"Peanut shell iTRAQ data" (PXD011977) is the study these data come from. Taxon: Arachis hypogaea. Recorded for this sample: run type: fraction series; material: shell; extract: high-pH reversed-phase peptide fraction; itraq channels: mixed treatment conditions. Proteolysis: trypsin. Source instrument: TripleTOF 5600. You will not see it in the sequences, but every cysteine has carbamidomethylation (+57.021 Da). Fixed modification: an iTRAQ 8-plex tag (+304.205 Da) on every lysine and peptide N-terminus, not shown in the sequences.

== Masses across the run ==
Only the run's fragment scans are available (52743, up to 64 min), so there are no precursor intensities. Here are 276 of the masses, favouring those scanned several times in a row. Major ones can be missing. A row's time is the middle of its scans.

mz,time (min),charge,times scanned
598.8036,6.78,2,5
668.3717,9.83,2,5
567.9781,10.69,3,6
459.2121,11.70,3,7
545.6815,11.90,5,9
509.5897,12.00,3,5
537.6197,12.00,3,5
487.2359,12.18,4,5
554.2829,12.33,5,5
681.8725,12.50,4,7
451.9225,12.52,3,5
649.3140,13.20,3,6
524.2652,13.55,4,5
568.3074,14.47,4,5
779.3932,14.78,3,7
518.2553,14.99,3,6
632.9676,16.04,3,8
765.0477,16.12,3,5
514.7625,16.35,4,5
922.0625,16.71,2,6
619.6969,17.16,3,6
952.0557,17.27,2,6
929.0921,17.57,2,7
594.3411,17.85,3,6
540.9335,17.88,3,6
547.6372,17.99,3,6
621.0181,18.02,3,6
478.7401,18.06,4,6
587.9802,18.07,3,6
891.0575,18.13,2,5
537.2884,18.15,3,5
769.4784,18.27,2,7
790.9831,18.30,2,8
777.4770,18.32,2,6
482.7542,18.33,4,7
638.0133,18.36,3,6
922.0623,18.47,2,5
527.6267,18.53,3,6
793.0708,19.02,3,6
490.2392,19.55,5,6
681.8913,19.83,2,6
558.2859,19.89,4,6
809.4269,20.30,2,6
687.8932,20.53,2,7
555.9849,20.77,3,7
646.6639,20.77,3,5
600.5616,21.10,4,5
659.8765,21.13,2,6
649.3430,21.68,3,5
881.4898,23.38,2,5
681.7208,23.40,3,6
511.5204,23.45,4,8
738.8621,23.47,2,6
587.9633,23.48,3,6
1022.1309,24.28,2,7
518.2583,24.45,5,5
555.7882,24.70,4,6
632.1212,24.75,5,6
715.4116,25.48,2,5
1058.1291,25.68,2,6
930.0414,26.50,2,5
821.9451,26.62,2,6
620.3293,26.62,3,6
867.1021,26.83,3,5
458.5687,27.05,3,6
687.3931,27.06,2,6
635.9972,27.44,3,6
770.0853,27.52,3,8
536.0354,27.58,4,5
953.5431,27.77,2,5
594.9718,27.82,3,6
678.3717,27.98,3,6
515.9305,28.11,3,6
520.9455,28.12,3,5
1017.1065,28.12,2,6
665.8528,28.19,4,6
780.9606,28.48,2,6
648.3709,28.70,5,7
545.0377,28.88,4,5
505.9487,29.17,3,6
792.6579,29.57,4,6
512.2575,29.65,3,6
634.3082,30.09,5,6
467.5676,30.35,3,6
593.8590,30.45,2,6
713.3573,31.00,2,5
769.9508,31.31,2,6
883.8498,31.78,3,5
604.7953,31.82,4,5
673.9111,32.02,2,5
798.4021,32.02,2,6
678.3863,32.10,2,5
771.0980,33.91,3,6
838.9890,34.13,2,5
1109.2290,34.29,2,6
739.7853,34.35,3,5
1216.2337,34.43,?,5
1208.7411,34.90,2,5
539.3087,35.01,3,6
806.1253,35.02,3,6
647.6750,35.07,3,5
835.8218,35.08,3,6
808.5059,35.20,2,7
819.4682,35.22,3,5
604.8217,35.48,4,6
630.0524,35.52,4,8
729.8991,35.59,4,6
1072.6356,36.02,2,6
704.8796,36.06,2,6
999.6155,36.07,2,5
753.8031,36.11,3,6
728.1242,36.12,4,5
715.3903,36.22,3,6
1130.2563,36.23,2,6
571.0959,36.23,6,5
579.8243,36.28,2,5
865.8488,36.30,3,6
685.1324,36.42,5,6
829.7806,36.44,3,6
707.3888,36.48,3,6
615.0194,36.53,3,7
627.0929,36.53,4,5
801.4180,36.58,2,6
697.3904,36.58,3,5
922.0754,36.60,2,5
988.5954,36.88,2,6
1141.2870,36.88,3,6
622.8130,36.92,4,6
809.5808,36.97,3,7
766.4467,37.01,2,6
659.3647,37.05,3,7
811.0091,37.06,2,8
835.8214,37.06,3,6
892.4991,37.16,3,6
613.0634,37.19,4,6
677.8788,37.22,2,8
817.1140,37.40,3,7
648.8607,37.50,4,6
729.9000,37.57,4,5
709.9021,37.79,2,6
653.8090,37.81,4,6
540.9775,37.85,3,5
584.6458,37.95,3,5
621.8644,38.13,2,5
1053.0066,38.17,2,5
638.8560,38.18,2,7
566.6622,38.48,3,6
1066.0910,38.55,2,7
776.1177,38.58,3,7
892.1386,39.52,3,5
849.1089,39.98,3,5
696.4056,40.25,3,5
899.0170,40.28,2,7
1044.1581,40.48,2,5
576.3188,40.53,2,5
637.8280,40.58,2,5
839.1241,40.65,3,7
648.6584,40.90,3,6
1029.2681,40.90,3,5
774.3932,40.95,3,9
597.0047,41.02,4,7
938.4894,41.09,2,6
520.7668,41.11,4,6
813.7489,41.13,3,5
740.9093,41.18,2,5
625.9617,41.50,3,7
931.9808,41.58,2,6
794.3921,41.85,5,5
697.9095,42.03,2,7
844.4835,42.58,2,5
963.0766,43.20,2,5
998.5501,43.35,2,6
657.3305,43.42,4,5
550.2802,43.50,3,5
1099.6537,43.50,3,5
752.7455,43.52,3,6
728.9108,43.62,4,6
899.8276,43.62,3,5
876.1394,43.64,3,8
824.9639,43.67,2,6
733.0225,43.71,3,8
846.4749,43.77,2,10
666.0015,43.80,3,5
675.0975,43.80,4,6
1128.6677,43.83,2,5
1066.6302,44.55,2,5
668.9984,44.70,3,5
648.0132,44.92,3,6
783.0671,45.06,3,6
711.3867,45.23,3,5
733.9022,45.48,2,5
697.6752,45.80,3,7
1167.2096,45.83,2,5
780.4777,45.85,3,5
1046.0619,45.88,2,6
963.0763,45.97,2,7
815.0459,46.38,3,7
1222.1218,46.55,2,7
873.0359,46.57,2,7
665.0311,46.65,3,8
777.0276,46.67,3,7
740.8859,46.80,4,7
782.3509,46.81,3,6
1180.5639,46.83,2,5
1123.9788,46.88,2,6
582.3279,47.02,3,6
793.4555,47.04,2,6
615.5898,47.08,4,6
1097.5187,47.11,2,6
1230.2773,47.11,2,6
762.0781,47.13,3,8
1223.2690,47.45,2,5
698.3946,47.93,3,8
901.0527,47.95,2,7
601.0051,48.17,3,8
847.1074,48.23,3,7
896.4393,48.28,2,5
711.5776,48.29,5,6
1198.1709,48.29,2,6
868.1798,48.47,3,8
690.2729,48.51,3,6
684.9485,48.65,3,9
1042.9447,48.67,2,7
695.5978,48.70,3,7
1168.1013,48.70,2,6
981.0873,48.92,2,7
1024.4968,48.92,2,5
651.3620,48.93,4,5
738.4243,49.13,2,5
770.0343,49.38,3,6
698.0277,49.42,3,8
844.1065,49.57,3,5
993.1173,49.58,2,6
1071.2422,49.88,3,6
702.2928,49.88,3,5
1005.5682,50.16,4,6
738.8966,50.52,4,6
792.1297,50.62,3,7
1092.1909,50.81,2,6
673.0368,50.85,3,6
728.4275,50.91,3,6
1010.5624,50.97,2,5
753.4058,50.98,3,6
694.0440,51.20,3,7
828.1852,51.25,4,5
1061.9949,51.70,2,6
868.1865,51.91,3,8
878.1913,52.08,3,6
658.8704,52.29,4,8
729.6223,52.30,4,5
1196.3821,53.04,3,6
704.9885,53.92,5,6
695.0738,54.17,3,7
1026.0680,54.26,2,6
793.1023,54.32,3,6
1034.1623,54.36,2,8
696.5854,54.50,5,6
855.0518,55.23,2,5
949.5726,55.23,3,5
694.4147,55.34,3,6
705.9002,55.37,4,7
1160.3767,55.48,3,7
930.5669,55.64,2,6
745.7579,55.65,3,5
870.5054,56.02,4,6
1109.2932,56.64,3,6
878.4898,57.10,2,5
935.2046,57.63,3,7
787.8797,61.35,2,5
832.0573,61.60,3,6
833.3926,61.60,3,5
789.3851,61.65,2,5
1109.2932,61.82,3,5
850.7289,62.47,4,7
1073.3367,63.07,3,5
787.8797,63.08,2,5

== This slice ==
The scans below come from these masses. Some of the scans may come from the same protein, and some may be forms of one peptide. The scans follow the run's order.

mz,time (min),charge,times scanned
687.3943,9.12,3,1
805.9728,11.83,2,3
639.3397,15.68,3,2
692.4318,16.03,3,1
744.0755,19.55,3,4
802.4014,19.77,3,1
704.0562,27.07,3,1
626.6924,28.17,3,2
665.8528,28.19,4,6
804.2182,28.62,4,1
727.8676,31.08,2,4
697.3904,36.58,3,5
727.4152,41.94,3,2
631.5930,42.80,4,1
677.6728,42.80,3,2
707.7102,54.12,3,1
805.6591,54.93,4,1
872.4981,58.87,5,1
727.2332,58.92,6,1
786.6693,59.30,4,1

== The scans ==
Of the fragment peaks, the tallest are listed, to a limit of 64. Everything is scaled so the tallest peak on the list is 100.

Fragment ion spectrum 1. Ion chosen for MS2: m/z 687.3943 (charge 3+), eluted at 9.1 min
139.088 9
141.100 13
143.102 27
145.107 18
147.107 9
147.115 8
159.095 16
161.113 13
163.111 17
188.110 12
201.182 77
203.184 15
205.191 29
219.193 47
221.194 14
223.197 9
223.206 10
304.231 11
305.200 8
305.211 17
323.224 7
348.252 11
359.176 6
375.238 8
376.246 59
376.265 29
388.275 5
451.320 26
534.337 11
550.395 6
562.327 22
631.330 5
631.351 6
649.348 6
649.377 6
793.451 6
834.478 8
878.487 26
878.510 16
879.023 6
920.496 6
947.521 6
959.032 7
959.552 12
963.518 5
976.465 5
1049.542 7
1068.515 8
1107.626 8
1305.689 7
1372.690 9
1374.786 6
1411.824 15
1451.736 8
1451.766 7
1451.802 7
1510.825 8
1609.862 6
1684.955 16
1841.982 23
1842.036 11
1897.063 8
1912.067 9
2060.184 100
What it could be:
#1 AWSGKEENVK	0.95
Explained peaks: cleaved tag at 305.21, a1 at 348.25, b1 at 376.25, y1 at 451.32, a2 at 534.34, y2 at 550.40, b2 at 562.33, b3-H2O at 631.35, y9-NH3^2 at 834.48, y7 at 1411.82, b8 at 1510.83, b9 at 1609.86, y9 at 1684.96, precursor at 2060.18

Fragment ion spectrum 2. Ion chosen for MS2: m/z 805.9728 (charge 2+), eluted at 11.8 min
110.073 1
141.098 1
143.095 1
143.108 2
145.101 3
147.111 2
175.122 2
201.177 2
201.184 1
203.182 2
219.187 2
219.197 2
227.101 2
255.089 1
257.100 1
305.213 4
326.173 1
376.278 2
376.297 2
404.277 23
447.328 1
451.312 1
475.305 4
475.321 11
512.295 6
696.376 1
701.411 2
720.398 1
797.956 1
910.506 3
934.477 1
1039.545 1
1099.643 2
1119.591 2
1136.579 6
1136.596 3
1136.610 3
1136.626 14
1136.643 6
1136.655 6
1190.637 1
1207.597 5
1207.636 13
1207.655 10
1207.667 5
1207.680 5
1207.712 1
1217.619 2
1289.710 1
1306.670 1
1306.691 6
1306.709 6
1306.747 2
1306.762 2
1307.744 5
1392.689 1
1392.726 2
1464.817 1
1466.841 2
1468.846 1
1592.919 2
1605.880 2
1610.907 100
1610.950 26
What it could be:
#1 VAPEVVAEHTVR	0.99
Explained peaks: imm H at 110.07, y1 at 175.12, cleaved tag at 305.21, int PEV at 326.17, b1 at 404.28, a2 at 447.33, b2 at 475.32, y4 at 512.30, b4 at 701.41, y8 at 910.51, y9 at 1039.55, b8 at 1099.64, y10-NH3 at 1119.59, y10 at 1136.61, y11-NH3 at 1190.64, y11 at 1207.64, precursor at 1610.91

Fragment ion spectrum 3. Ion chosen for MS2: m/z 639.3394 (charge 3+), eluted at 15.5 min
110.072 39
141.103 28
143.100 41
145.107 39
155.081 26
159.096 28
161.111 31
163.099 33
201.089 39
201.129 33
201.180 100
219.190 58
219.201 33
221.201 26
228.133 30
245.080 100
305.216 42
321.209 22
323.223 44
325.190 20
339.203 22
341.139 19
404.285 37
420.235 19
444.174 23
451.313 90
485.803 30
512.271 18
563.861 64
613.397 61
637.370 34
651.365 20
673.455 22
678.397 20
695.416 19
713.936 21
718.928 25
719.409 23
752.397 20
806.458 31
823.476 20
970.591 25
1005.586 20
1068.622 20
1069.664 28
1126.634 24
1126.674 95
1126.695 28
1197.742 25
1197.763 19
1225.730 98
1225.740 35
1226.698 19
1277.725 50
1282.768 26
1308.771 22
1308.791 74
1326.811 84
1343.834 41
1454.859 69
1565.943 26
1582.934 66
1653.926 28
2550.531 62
What it could be:
#1 VLRPAEVGVTQQAED	0.99
Explained peaks: y2-H2O at 245.08, b1 at 404.29, y4-H2O at 444.17, b6^2 at 485.80, b3 at 673.46, b11-H2O^2 at 718.93, b11-NH3^2 at 719.41, b6 at 970.59, b7 at 1069.66, b8 at 1126.70, a9 at 1197.76, b9 at 1225.74, b10-H2O at 1308.79, b10 at 1326.81, b11 at 1454.86, b12 at 1582.93, b13 at 1653.93

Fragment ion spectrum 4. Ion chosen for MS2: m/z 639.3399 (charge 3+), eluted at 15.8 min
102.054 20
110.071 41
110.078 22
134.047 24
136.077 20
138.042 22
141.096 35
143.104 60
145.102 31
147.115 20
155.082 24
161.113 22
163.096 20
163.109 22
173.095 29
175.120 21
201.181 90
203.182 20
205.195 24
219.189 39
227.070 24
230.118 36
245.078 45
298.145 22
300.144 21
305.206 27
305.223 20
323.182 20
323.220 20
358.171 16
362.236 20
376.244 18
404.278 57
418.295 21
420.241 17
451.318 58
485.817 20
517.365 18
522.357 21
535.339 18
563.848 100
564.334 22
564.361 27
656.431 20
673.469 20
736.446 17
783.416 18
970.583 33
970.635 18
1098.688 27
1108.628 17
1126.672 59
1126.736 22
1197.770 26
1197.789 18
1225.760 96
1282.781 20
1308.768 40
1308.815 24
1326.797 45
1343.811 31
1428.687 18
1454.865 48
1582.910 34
Same precursor as scan 3 and at about the same time. The peaks in common include that scan's b1, b3, b6, b8, b9, b10, b11 and b12.
What it could be:
#1 VLRPAEVGVTQQAED	0.99
Explained peaks: imm E at 102.05, y1 at 134.05, y2-H2O at 245.08, int TQQ at 358.17, b1 at 404.28, b2 at 517.37, b7^2 at 535.34, b8^2 at 563.85, b3-NH3 at 656.43, b3 at 673.47, b6 at 970.58, a8 at 1098.69, b8 at 1126.67, a9 at 1197.77, b9 at 1225.76, b10-H2O at 1308.82, b10 at 1326.80, b11 at 1454.87, b12 at 1582.91

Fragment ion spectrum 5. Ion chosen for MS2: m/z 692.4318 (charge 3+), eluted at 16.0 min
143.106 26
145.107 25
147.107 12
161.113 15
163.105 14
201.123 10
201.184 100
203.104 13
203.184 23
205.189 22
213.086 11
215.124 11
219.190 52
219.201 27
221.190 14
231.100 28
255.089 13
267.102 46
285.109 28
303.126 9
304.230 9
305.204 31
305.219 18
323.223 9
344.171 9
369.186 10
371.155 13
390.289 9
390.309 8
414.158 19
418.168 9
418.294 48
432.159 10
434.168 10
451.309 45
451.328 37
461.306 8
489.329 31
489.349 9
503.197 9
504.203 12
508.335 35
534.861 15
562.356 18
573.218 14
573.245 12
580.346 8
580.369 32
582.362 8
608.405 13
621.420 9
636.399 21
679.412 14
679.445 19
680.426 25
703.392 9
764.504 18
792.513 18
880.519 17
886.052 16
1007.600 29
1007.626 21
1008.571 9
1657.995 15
What it could be:
#1 IAFKPTSTIGK	0.99
Explained peaks: b1 at 418.29, y1 at 451.31, b2 at 489.33, y2 at 508.34, b4^2 at 534.86, a3 at 608.41, y3 at 621.42, b3 at 636.40, y7 at 1007.60, y10 at 1658.00

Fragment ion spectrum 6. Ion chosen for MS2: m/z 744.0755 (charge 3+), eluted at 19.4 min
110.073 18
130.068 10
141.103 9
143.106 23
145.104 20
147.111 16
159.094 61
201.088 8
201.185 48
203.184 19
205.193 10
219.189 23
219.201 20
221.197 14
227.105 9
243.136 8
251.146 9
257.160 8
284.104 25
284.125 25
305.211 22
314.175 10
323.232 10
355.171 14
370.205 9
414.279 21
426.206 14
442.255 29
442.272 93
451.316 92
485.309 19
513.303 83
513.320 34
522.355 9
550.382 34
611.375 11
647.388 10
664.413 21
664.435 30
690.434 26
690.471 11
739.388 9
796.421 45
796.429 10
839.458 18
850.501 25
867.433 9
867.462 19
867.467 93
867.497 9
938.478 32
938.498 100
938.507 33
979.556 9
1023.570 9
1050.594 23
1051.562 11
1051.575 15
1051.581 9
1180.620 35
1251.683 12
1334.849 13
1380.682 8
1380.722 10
What it could be:
#1 HAPEGAALEAEWNVK	0.99
Explained peaks: imm H at 110.07, imm W at 159.09, int EA at 201.09, b2^2 at 257.16, int PEG at 284.13, cleaved tag at 305.21, b4^2 at 370.21, a1 at 414.28, b1 at 442.27, y1 at 451.32, a2 at 485.31, b2 at 513.30, y2 at 550.38, y3 at 664.44, b5 at 796.43, y4 at 850.50, b6 at 867.46, b7 at 938.50, y5 at 979.56, y6 at 1050.59, b8 at 1051.58, b9 at 1180.62, b10 at 1251.68, b11 at 1380.72

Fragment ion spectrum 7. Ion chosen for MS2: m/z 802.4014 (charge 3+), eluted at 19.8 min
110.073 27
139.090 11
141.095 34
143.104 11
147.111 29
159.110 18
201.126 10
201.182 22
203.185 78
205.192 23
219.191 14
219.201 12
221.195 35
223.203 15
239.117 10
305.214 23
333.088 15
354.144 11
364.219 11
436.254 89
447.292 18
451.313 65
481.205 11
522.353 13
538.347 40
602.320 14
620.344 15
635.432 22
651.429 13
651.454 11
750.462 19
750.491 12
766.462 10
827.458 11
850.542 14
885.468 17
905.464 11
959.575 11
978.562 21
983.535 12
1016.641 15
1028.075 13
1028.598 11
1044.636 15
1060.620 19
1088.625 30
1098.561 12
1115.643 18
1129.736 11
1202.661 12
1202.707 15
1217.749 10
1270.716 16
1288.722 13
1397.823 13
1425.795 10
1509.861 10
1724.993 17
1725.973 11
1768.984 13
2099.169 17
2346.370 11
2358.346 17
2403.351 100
What it could be:
#1 MPSPMGESSVDCGDLSK	0.99
Explained peaks: cleaved tag at 305.21, int DCG at 333.09, b1 at 436.25, y1 at 451.31, y2 at 538.35, b3-H2O at 602.32, b3 at 620.34, y3 at 651.43, y4 at 766.46, b6 at 905.46, y7 at 1098.56

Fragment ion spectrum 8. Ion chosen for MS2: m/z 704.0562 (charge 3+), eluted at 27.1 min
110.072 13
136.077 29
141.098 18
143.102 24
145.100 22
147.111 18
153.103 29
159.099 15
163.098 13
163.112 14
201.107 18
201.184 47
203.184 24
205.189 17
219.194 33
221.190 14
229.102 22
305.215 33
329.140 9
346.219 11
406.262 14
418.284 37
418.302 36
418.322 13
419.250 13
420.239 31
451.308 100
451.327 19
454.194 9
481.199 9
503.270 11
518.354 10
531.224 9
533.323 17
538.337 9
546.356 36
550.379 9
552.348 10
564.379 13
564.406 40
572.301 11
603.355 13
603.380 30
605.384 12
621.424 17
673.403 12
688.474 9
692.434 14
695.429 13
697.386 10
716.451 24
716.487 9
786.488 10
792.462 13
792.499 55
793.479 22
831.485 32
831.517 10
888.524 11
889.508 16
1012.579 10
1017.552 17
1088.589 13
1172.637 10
What it could be:
#1 LQGLDGEATEPMIK	0.99
Explained peaks: cleaved tag at 305.22, b1 at 418.30, y1 at 451.33, y11^3 at 503.27, a2 at 518.35, b2 at 546.36, y2 at 564.41, b3 at 603.38, b4 at 716.45, y4 at 792.50, b5 at 831.49, b6 at 888.52, b7 at 1017.55, b8 at 1088.59

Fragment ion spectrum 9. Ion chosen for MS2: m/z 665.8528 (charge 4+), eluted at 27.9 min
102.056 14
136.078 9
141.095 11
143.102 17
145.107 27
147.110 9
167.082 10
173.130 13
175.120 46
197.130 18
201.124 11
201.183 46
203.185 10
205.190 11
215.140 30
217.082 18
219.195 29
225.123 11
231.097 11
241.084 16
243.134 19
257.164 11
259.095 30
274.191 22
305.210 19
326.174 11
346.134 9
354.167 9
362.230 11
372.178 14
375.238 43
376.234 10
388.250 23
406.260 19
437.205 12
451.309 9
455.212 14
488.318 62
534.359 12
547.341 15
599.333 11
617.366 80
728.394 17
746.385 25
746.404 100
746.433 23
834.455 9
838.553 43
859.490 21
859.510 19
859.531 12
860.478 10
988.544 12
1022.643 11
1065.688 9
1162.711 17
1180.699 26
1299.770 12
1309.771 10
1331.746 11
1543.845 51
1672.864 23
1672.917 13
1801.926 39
What it could be:
#1 TKPSASFTDEEIEELTVR	0.99
Explained peaks: imm E at 102.06, int TV-CO at 173.13, y1 at 175.12, int LT-H2O at 197.13, int TV at 201.12, int LT at 215.14, int TD at 217.08, int EI-H2O at 225.12, int EI at 243.13, y2-NH3 at 257.16, y2 at 274.19, cleaved tag at 305.21, int EEI-H2O at 354.17, int EEI at 372.18, y3 at 375.24, b1 at 406.26, y4 at 488.32, b5^2 at 547.34, y5 at 617.37, y6-H2O at 728.39, y6 at 746.40, b2 at 838.55, y7 at 859.49, y8 at 988.54, b4 at 1022.64, b6-H2O at 1162.71, b6 at 1180.70, b7-H2O at 1309.77, b9 at 1543.85, b10 at 1672.92, b11 at 1801.93

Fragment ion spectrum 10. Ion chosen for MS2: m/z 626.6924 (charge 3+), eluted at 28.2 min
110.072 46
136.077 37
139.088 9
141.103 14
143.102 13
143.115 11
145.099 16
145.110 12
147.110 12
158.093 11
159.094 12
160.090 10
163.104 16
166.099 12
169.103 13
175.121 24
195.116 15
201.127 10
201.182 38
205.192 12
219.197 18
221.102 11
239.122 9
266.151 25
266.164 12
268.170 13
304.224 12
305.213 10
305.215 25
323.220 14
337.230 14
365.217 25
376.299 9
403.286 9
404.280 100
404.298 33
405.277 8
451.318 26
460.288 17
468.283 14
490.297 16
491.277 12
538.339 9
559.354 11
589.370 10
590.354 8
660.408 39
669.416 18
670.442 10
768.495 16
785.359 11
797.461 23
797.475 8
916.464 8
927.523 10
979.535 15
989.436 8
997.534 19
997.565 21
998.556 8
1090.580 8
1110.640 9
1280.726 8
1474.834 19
What it could be:
#1 VPPAVIAEHTVTALR	0.99
Explained peaks: imm H at 110.07, y1-NH3 at 158.09, y1 at 175.12, int PPA at 266.15, cleaved tag at 305.21, int PPAV at 365.22, b1 at 404.28, y4 at 460.29, y5 at 559.35, y6 at 660.41, b4 at 669.42, b5 at 768.50, y7 at 797.46, y9-H2O at 979.54, y9 at 997.53, y10 at 1110.64, y12 at 1280.73, y14 at 1474.83

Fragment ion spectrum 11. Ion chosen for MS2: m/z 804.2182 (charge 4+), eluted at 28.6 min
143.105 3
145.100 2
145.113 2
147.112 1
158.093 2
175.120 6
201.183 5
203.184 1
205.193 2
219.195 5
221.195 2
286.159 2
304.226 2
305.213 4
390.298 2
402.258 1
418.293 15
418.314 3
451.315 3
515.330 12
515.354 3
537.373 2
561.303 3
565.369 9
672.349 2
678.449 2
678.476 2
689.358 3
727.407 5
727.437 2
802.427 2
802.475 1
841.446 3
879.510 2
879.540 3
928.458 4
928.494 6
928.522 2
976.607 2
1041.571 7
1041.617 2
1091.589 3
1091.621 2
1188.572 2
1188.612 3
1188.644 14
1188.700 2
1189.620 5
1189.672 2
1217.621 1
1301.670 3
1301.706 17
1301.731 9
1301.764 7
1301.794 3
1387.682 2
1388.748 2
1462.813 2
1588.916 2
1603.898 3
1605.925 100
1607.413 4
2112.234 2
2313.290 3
What it could be:
#1 KEEVKVEIEDNSVLQISGER	0.90
Explained peaks: y1-NH3 at 158.09, y1 at 175.12, cleaved tag at 305.21, y5 at 561.30, y6 at 689.36, y7 at 802.43, y11 at 1217.62, precursor^2 at 1607.41, b10 at 2112.23, b12 at 2313.29

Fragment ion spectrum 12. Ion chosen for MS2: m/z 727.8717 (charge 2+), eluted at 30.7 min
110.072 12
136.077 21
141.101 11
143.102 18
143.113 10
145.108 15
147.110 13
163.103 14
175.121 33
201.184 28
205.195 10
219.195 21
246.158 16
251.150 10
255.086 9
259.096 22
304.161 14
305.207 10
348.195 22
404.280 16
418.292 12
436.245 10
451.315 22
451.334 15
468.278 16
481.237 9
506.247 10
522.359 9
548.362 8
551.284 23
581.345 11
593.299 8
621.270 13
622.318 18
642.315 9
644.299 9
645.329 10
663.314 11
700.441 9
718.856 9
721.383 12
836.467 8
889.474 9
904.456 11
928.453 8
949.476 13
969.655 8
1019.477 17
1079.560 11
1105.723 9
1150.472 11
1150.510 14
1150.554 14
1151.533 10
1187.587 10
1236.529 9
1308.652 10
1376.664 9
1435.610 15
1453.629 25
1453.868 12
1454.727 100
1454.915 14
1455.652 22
What it could be:
#1 MDAVLDMEAR	0.99
Explained peaks: y1 at 175.12, y2 at 246.16, b1 at 436.25, y4 at 506.25, b2 at 551.28, y5 at 621.27, b3 at 622.32, precursor-H2O^2 at 718.86, b4 at 721.38, y8 at 904.46, y9 at 1019.48, precursor at 1454.73

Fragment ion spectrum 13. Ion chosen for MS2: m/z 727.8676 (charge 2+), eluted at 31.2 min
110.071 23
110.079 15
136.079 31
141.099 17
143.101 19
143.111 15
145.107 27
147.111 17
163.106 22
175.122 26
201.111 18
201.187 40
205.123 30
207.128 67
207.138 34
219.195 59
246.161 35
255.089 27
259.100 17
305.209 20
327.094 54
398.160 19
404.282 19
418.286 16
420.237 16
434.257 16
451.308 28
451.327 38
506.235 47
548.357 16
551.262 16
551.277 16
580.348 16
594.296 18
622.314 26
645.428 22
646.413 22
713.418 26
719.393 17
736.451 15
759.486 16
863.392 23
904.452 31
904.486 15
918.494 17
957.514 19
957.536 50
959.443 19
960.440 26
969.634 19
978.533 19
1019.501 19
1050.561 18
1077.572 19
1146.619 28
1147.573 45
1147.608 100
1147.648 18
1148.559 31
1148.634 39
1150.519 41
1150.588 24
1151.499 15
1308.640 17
The same precursor as scan 12. Shared peaks include scan 12's b2, b3, y1, y2, y4 and y8.
What it could be:
#1 MDAVLDMEAR	0.90
Explained peaks: y1 at 175.12, y2 at 246.16, cleaved tag at 305.21, y4 at 506.24, b2 at 551.28, b3 at 622.31, y8 at 904.45, y9 at 1019.50

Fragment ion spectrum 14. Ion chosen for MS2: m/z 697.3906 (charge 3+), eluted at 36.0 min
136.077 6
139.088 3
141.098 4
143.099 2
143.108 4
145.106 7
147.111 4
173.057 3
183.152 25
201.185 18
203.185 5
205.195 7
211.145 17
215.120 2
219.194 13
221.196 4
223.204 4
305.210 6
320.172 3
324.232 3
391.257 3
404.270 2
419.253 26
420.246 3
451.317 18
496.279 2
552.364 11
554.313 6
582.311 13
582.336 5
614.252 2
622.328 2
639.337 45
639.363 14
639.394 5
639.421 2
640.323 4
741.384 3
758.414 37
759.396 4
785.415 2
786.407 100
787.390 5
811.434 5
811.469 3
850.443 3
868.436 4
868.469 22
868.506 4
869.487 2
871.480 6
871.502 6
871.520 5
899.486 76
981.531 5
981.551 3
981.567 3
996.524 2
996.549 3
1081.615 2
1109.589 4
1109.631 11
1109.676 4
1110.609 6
What it could be:
#1 NYGFLPLIGDGSTK	0.99
Explained peaks: imm Y at 136.08, int LP at 211.15, cleaved tag at 305.21, a1 at 391.26, b1 at 419.25, y1 at 451.32, int PLIGD at 496.28, y2 at 552.36, b2 at 582.31, b3 at 639.34, y3 at 639.39, a4 at 758.41, b4 at 786.41, y5 at 811.43, y6-H2O at 850.44, y6 at 868.47, b5 at 899.49, y7 at 981.55, b6 at 996.55, b7 at 1109.63

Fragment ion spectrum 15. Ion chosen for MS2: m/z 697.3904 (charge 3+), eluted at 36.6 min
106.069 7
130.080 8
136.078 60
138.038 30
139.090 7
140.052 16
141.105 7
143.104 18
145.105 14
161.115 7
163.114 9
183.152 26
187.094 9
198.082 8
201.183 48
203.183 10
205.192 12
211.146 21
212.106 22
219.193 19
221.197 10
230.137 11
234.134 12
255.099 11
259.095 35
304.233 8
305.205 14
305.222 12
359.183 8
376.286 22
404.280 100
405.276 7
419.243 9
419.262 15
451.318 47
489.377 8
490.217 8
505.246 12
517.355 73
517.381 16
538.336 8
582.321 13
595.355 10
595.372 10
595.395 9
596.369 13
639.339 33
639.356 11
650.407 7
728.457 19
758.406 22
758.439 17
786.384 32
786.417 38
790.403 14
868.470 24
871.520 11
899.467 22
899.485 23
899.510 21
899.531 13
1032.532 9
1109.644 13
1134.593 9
Same precursor as scan 14. Recurring here: that scan's b1, b2, b3, b4, b5, b7, y1 and y6.
What it could be:
#1 NYGFLPLIGDGSTK	0.99
Explained peaks: imm Y at 136.08, b1 at 419.26, y1 at 451.32, b2 at 582.32, b3 at 639.34, b4 at 786.42, y6 at 868.47, b5 at 899.49, b7 at 1109.64

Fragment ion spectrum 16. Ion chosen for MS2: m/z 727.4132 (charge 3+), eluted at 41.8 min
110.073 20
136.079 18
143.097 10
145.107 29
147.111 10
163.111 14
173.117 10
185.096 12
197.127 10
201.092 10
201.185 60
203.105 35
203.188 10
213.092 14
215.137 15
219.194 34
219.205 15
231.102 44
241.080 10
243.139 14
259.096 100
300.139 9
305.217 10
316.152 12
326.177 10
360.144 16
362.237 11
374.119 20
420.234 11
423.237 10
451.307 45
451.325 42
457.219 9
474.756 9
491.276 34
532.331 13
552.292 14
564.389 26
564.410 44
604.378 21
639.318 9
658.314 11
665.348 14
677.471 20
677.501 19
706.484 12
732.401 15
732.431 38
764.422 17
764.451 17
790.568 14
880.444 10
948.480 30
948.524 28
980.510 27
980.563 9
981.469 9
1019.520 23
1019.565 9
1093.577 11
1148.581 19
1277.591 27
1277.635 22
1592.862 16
What it could be:
#1 GEIQTDAEELLIIK	0.99
Explained peaks: cleaved tag at 305.22, b1 at 362.24, y1 at 451.33, b2 at 491.28, y2 at 564.41, y3 at 677.50, b4 at 732.43, y4 at 790.57, b6 at 948.48, b7 at 1019.52, b8 at 1148.58, b9 at 1277.64

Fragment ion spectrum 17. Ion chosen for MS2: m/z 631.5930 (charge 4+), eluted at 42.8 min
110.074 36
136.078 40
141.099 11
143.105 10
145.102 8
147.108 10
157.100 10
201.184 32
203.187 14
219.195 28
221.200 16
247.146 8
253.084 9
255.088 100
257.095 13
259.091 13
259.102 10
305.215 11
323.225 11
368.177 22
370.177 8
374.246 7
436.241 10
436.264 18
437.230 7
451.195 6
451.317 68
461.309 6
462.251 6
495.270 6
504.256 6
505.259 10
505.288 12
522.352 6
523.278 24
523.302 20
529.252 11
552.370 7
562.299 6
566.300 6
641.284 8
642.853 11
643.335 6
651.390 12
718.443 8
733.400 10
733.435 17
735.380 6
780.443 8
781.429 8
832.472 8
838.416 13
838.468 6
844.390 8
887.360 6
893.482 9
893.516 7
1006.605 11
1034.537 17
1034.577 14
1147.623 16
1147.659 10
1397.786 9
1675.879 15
What it could be:
#1 MSPLVSDLHLYDIANVK	0.99
Explained peaks: imm H at 110.07, imm Y at 136.08, cleaved tag at 305.22, y1 at 451.32, b2 at 523.28, b9^2 at 642.85, y4-NH3 at 718.44, b4 at 733.44, b7 at 1034.54, b8 at 1147.62, b10 at 1397.79, b12 at 1675.88

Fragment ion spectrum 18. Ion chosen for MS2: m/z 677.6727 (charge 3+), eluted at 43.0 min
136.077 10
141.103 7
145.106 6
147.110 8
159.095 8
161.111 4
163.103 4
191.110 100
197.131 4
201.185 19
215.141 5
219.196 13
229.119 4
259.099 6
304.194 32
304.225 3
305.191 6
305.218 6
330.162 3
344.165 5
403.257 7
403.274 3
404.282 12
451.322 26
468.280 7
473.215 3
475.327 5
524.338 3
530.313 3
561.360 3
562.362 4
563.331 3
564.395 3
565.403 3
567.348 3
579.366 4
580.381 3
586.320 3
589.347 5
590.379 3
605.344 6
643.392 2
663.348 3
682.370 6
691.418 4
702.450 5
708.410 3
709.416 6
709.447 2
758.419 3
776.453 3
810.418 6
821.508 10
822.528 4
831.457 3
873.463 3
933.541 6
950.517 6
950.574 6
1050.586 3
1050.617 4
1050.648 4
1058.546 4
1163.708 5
What it could be:
#1 YVDQYWDNLNALGR	0.70
Explained peaks: imm Y at 136.08, imm W at 159.10, b1 at 468.28, y5 at 530.31, b2 at 567.35, y6 at 643.39, b3 at 682.37, y9 at 1058.55

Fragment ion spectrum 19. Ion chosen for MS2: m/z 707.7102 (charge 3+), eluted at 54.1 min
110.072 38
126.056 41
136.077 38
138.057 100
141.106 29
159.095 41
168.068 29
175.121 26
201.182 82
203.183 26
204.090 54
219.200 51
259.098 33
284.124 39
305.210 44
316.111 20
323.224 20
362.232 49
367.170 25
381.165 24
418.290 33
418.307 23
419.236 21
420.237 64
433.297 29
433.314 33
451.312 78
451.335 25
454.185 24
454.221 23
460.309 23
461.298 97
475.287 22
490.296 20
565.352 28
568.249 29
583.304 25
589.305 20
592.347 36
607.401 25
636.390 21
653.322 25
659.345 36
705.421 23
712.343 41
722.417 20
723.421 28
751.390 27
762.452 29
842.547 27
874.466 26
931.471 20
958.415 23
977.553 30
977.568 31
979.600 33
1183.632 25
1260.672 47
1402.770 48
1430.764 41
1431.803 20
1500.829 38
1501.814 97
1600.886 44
What it could be:
#1 DYEMDAIHSLQLILR	0.90
Explained peaks: imm H at 110.07, imm Y at 136.08, y1 at 175.12, b1 at 420.24, b2 at 583.30, b3 at 712.34, y7 at 842.55, b5 at 958.42, y8 at 979.60

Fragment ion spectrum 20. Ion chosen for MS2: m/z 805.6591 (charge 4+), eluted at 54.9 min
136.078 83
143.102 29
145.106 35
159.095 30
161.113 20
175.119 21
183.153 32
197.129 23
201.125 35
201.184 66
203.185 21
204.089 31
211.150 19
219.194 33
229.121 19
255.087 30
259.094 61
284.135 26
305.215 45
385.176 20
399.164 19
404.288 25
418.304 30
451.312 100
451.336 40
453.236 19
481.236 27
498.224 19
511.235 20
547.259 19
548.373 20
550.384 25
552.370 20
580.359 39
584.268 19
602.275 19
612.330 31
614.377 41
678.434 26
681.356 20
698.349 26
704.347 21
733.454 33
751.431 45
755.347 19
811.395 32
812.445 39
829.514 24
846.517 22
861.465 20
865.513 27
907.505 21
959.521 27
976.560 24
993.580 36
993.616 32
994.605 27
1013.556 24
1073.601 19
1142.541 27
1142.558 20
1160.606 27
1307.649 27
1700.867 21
What it could be:
#1 SYGSLFNSFYELESDYYVHYK	0.90
Explained peaks: imm Y at 136.08, y1 at 451.31, b3 at 612.33, y2 at 614.38, b4-H2O at 681.36, y3 at 751.43, b5 at 812.45, b6 at 959.52, y5 at 1013.56, b8-H2O at 1142.56, b8 at 1160.61, b9 at 1307.65

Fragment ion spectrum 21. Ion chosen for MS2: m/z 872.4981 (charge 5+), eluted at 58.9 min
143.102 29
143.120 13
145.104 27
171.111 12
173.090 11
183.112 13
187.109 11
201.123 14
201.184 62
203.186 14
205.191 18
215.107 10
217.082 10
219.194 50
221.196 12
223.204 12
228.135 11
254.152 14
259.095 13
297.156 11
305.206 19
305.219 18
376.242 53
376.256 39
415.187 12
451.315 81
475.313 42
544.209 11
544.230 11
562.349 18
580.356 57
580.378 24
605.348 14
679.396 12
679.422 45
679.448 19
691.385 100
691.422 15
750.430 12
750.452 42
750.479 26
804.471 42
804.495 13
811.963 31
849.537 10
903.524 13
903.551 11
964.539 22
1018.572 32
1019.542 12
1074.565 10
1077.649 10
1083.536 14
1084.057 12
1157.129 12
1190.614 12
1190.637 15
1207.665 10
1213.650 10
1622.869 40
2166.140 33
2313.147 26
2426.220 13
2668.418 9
What it could be:
#1 AVTDIVDGDKPTSEEFLQNLSAVTAALDVAVEK	0.99
Explained peaks: int AV-CO at 143.12, int AV at 171.11, int TA at 173.09, int VT-H2O at 183.11, int VT at 201.12, int TD at 217.08, int NL at 228.14, b1 at 376.26, y1 at 451.32, b2 at 475.31, y2-H2O at 562.35, y2 at 580.36, y3 at 679.42, b4 at 691.39, y4 at 750.48, b5 at 804.47, b10^2 at 811.96, y5 at 849.54, b6 at 903.55, b7 at 1018.57, b15-H2O^2 at 1074.57, y7 at 1077.65, b16^2 at 1157.13, b9 at 1190.61, b17^2 at 1213.65, b15 at 2166.14, b19 at 2668.42

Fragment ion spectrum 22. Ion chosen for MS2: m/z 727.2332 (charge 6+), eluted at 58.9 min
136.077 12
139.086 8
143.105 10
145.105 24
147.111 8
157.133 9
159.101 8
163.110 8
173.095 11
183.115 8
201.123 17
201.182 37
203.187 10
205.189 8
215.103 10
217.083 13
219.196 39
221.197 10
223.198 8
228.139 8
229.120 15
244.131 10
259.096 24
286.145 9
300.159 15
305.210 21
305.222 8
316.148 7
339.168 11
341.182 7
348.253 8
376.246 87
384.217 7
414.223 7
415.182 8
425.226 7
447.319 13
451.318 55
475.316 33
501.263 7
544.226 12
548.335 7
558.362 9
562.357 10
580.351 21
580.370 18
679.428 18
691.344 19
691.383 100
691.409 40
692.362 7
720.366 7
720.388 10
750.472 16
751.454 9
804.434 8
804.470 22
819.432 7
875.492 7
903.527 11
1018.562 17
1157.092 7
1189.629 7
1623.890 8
Same neutral mass as scan 21, at another charge and at about the same time. Recurring here: that scan's b2, b4, b5, b7, y1, y2, y3 and y4.
What it could be:
#1 AVTDIVDGDKPTSEEFLQNLSAVTAALDVAVEK	0.90
Explained peaks: int VT at 201.12, int VD at 215.10, cleaved tag at 305.21, int VTD at 316.15, a1 at 348.25, b1 at 376.25, int PTSE at 415.18, a2 at 447.32, y1 at 451.32, b2 at 475.32, int DK at 548.34, b3-H2O at 558.36, y2-H2O at 562.36, y2 at 580.37, y3 at 679.43, b4 at 691.38, y4 at 750.47, b5 at 804.47, b6 at 903.53, b7 at 1018.56, b16^2 at 1157.09

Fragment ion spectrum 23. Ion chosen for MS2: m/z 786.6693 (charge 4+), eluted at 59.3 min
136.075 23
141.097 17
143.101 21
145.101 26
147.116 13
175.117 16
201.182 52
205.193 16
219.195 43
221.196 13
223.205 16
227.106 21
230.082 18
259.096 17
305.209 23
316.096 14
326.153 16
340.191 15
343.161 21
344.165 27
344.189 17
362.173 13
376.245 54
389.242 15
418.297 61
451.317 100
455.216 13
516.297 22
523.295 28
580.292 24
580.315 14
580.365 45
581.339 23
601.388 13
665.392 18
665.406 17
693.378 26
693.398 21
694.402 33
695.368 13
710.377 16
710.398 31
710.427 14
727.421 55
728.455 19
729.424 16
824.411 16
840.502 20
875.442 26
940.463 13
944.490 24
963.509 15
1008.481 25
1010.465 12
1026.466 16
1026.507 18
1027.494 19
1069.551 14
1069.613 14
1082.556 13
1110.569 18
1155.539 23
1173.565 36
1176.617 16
What it could be:
#1 IYELGGPEIFTIHELAELM[+15.9949]YDTIR	0.45
#2 ALQGLDPRTTASMFVNARCIGEK	0.05
Explained peaks for the first candidate: imm Y at 136.08, y1 at 175.12, b1 at 418.30, b3 at 710.40

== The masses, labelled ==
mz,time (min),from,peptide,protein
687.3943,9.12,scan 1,AWSGKEENVK,Fructose-bisphosphate aldolase (T2B9M0)
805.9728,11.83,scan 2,VAPEVVAEHTVR,Fructose-bisphosphate aldolase (T2B9M0)
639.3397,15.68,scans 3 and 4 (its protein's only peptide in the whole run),VLRPAEVGVTQQAED,GrpE protein homolog (A0A445AP19) (rests on one peptide)
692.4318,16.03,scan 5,IAFKPTSTIGK,Chorismate synthase (A0A445BCY7)
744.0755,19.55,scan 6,HAPEGAALEAEWNVK,a variant or close relative of transketolase (A0A444XUY6)
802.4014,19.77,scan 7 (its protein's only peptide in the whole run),MPSPMGESSVDCGDLSK,Aspartic proteinase (A0A445EL42) (rests on one peptide)
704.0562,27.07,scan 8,LQGLDGEATEPMIK,Auxin transport protein BIG (A0A444WN27)
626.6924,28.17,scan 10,VPPAVIAEHTVTALR,a variant or close relative of Fructose-bisphosphate aldolase (T2B9M0)
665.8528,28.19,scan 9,TKPSASFTDEEIEELTVR,malate dehydrogenase (A0A445BC02)
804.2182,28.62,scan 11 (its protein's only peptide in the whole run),KEEVKVEIEDNSVLQISGER,SHSP domain-containing protein (A0A444ZWK8) (rests on one peptide)
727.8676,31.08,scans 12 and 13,MDAVLDMEAR,Auxin transport protein BIG (A0A444WN27)
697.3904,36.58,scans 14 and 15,NYGFLPLIGDGSTK,NAD-dependent epimerase/dehydratase domain-containing protein (A0A445AFH3)
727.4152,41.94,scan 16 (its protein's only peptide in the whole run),GEIQTDAEELLIIK,Protein CutA (A0A445BTN8) (rests on one peptide)
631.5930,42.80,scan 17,MSPLVSDLHLYDIANVK,malate dehydrogenase (A0A445BC02)
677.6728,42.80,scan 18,YVDQYWDNLNALGR (uncertain),"Auxin transport protein BIG (A0A444WN27), if the peptide is right"
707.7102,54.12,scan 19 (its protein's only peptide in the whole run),DYEMDAIHSLQLILR,Phytochrome (A0A445CN15) (rests on one peptide)
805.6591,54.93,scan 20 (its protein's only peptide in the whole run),SYGSLFNSFYELESDYYVHYK,Glycosyltransferase (A0A444ZAI1) (rests on one peptide)
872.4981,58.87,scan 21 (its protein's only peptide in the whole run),AVTDIVDGDKPTSEEFLQNLSAVTAALDVAVEK,Nucleoside phosphorylase domain-containing protein (A0A445BSI7) (rests on one peptide)
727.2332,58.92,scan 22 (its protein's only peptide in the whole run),AVTDIVDGDKPTSEEFLQNLSAVTAALDVAVEK,Nucleoside phosphorylase domain-containing protein (A0A445BSI7) (rests on one peptide)
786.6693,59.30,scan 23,IYELGGPEIFTIHELAELM[+15.9949]YDTIR (only a guess),"NAD-dependent epimerase/dehydratase domain-containing protein (A0A445AFH3), if the peptide is right"

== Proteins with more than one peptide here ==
- Scans 1, 2 and 10: 3 peptides of Fructose-bisphosphate aldolase (Ahy_A07g032979, T2B9M0) or of its close relatives.
- Scans 8, 12 and 13: 2 peptides of Auxin transport protein BIG (Ahy_Scaffold8g108391, A0A444WN27). These scans cover residues 2306-2315 and 4211-4224 of its 5115 residues. Scan 18 may belong here too.
- Scans 9 and 17: 2 peptides of malate dehydrogenase (Ahy_A10g051204, A0A445BC02). These scans cover residues 116-132 and 282-299 of its 413 residues.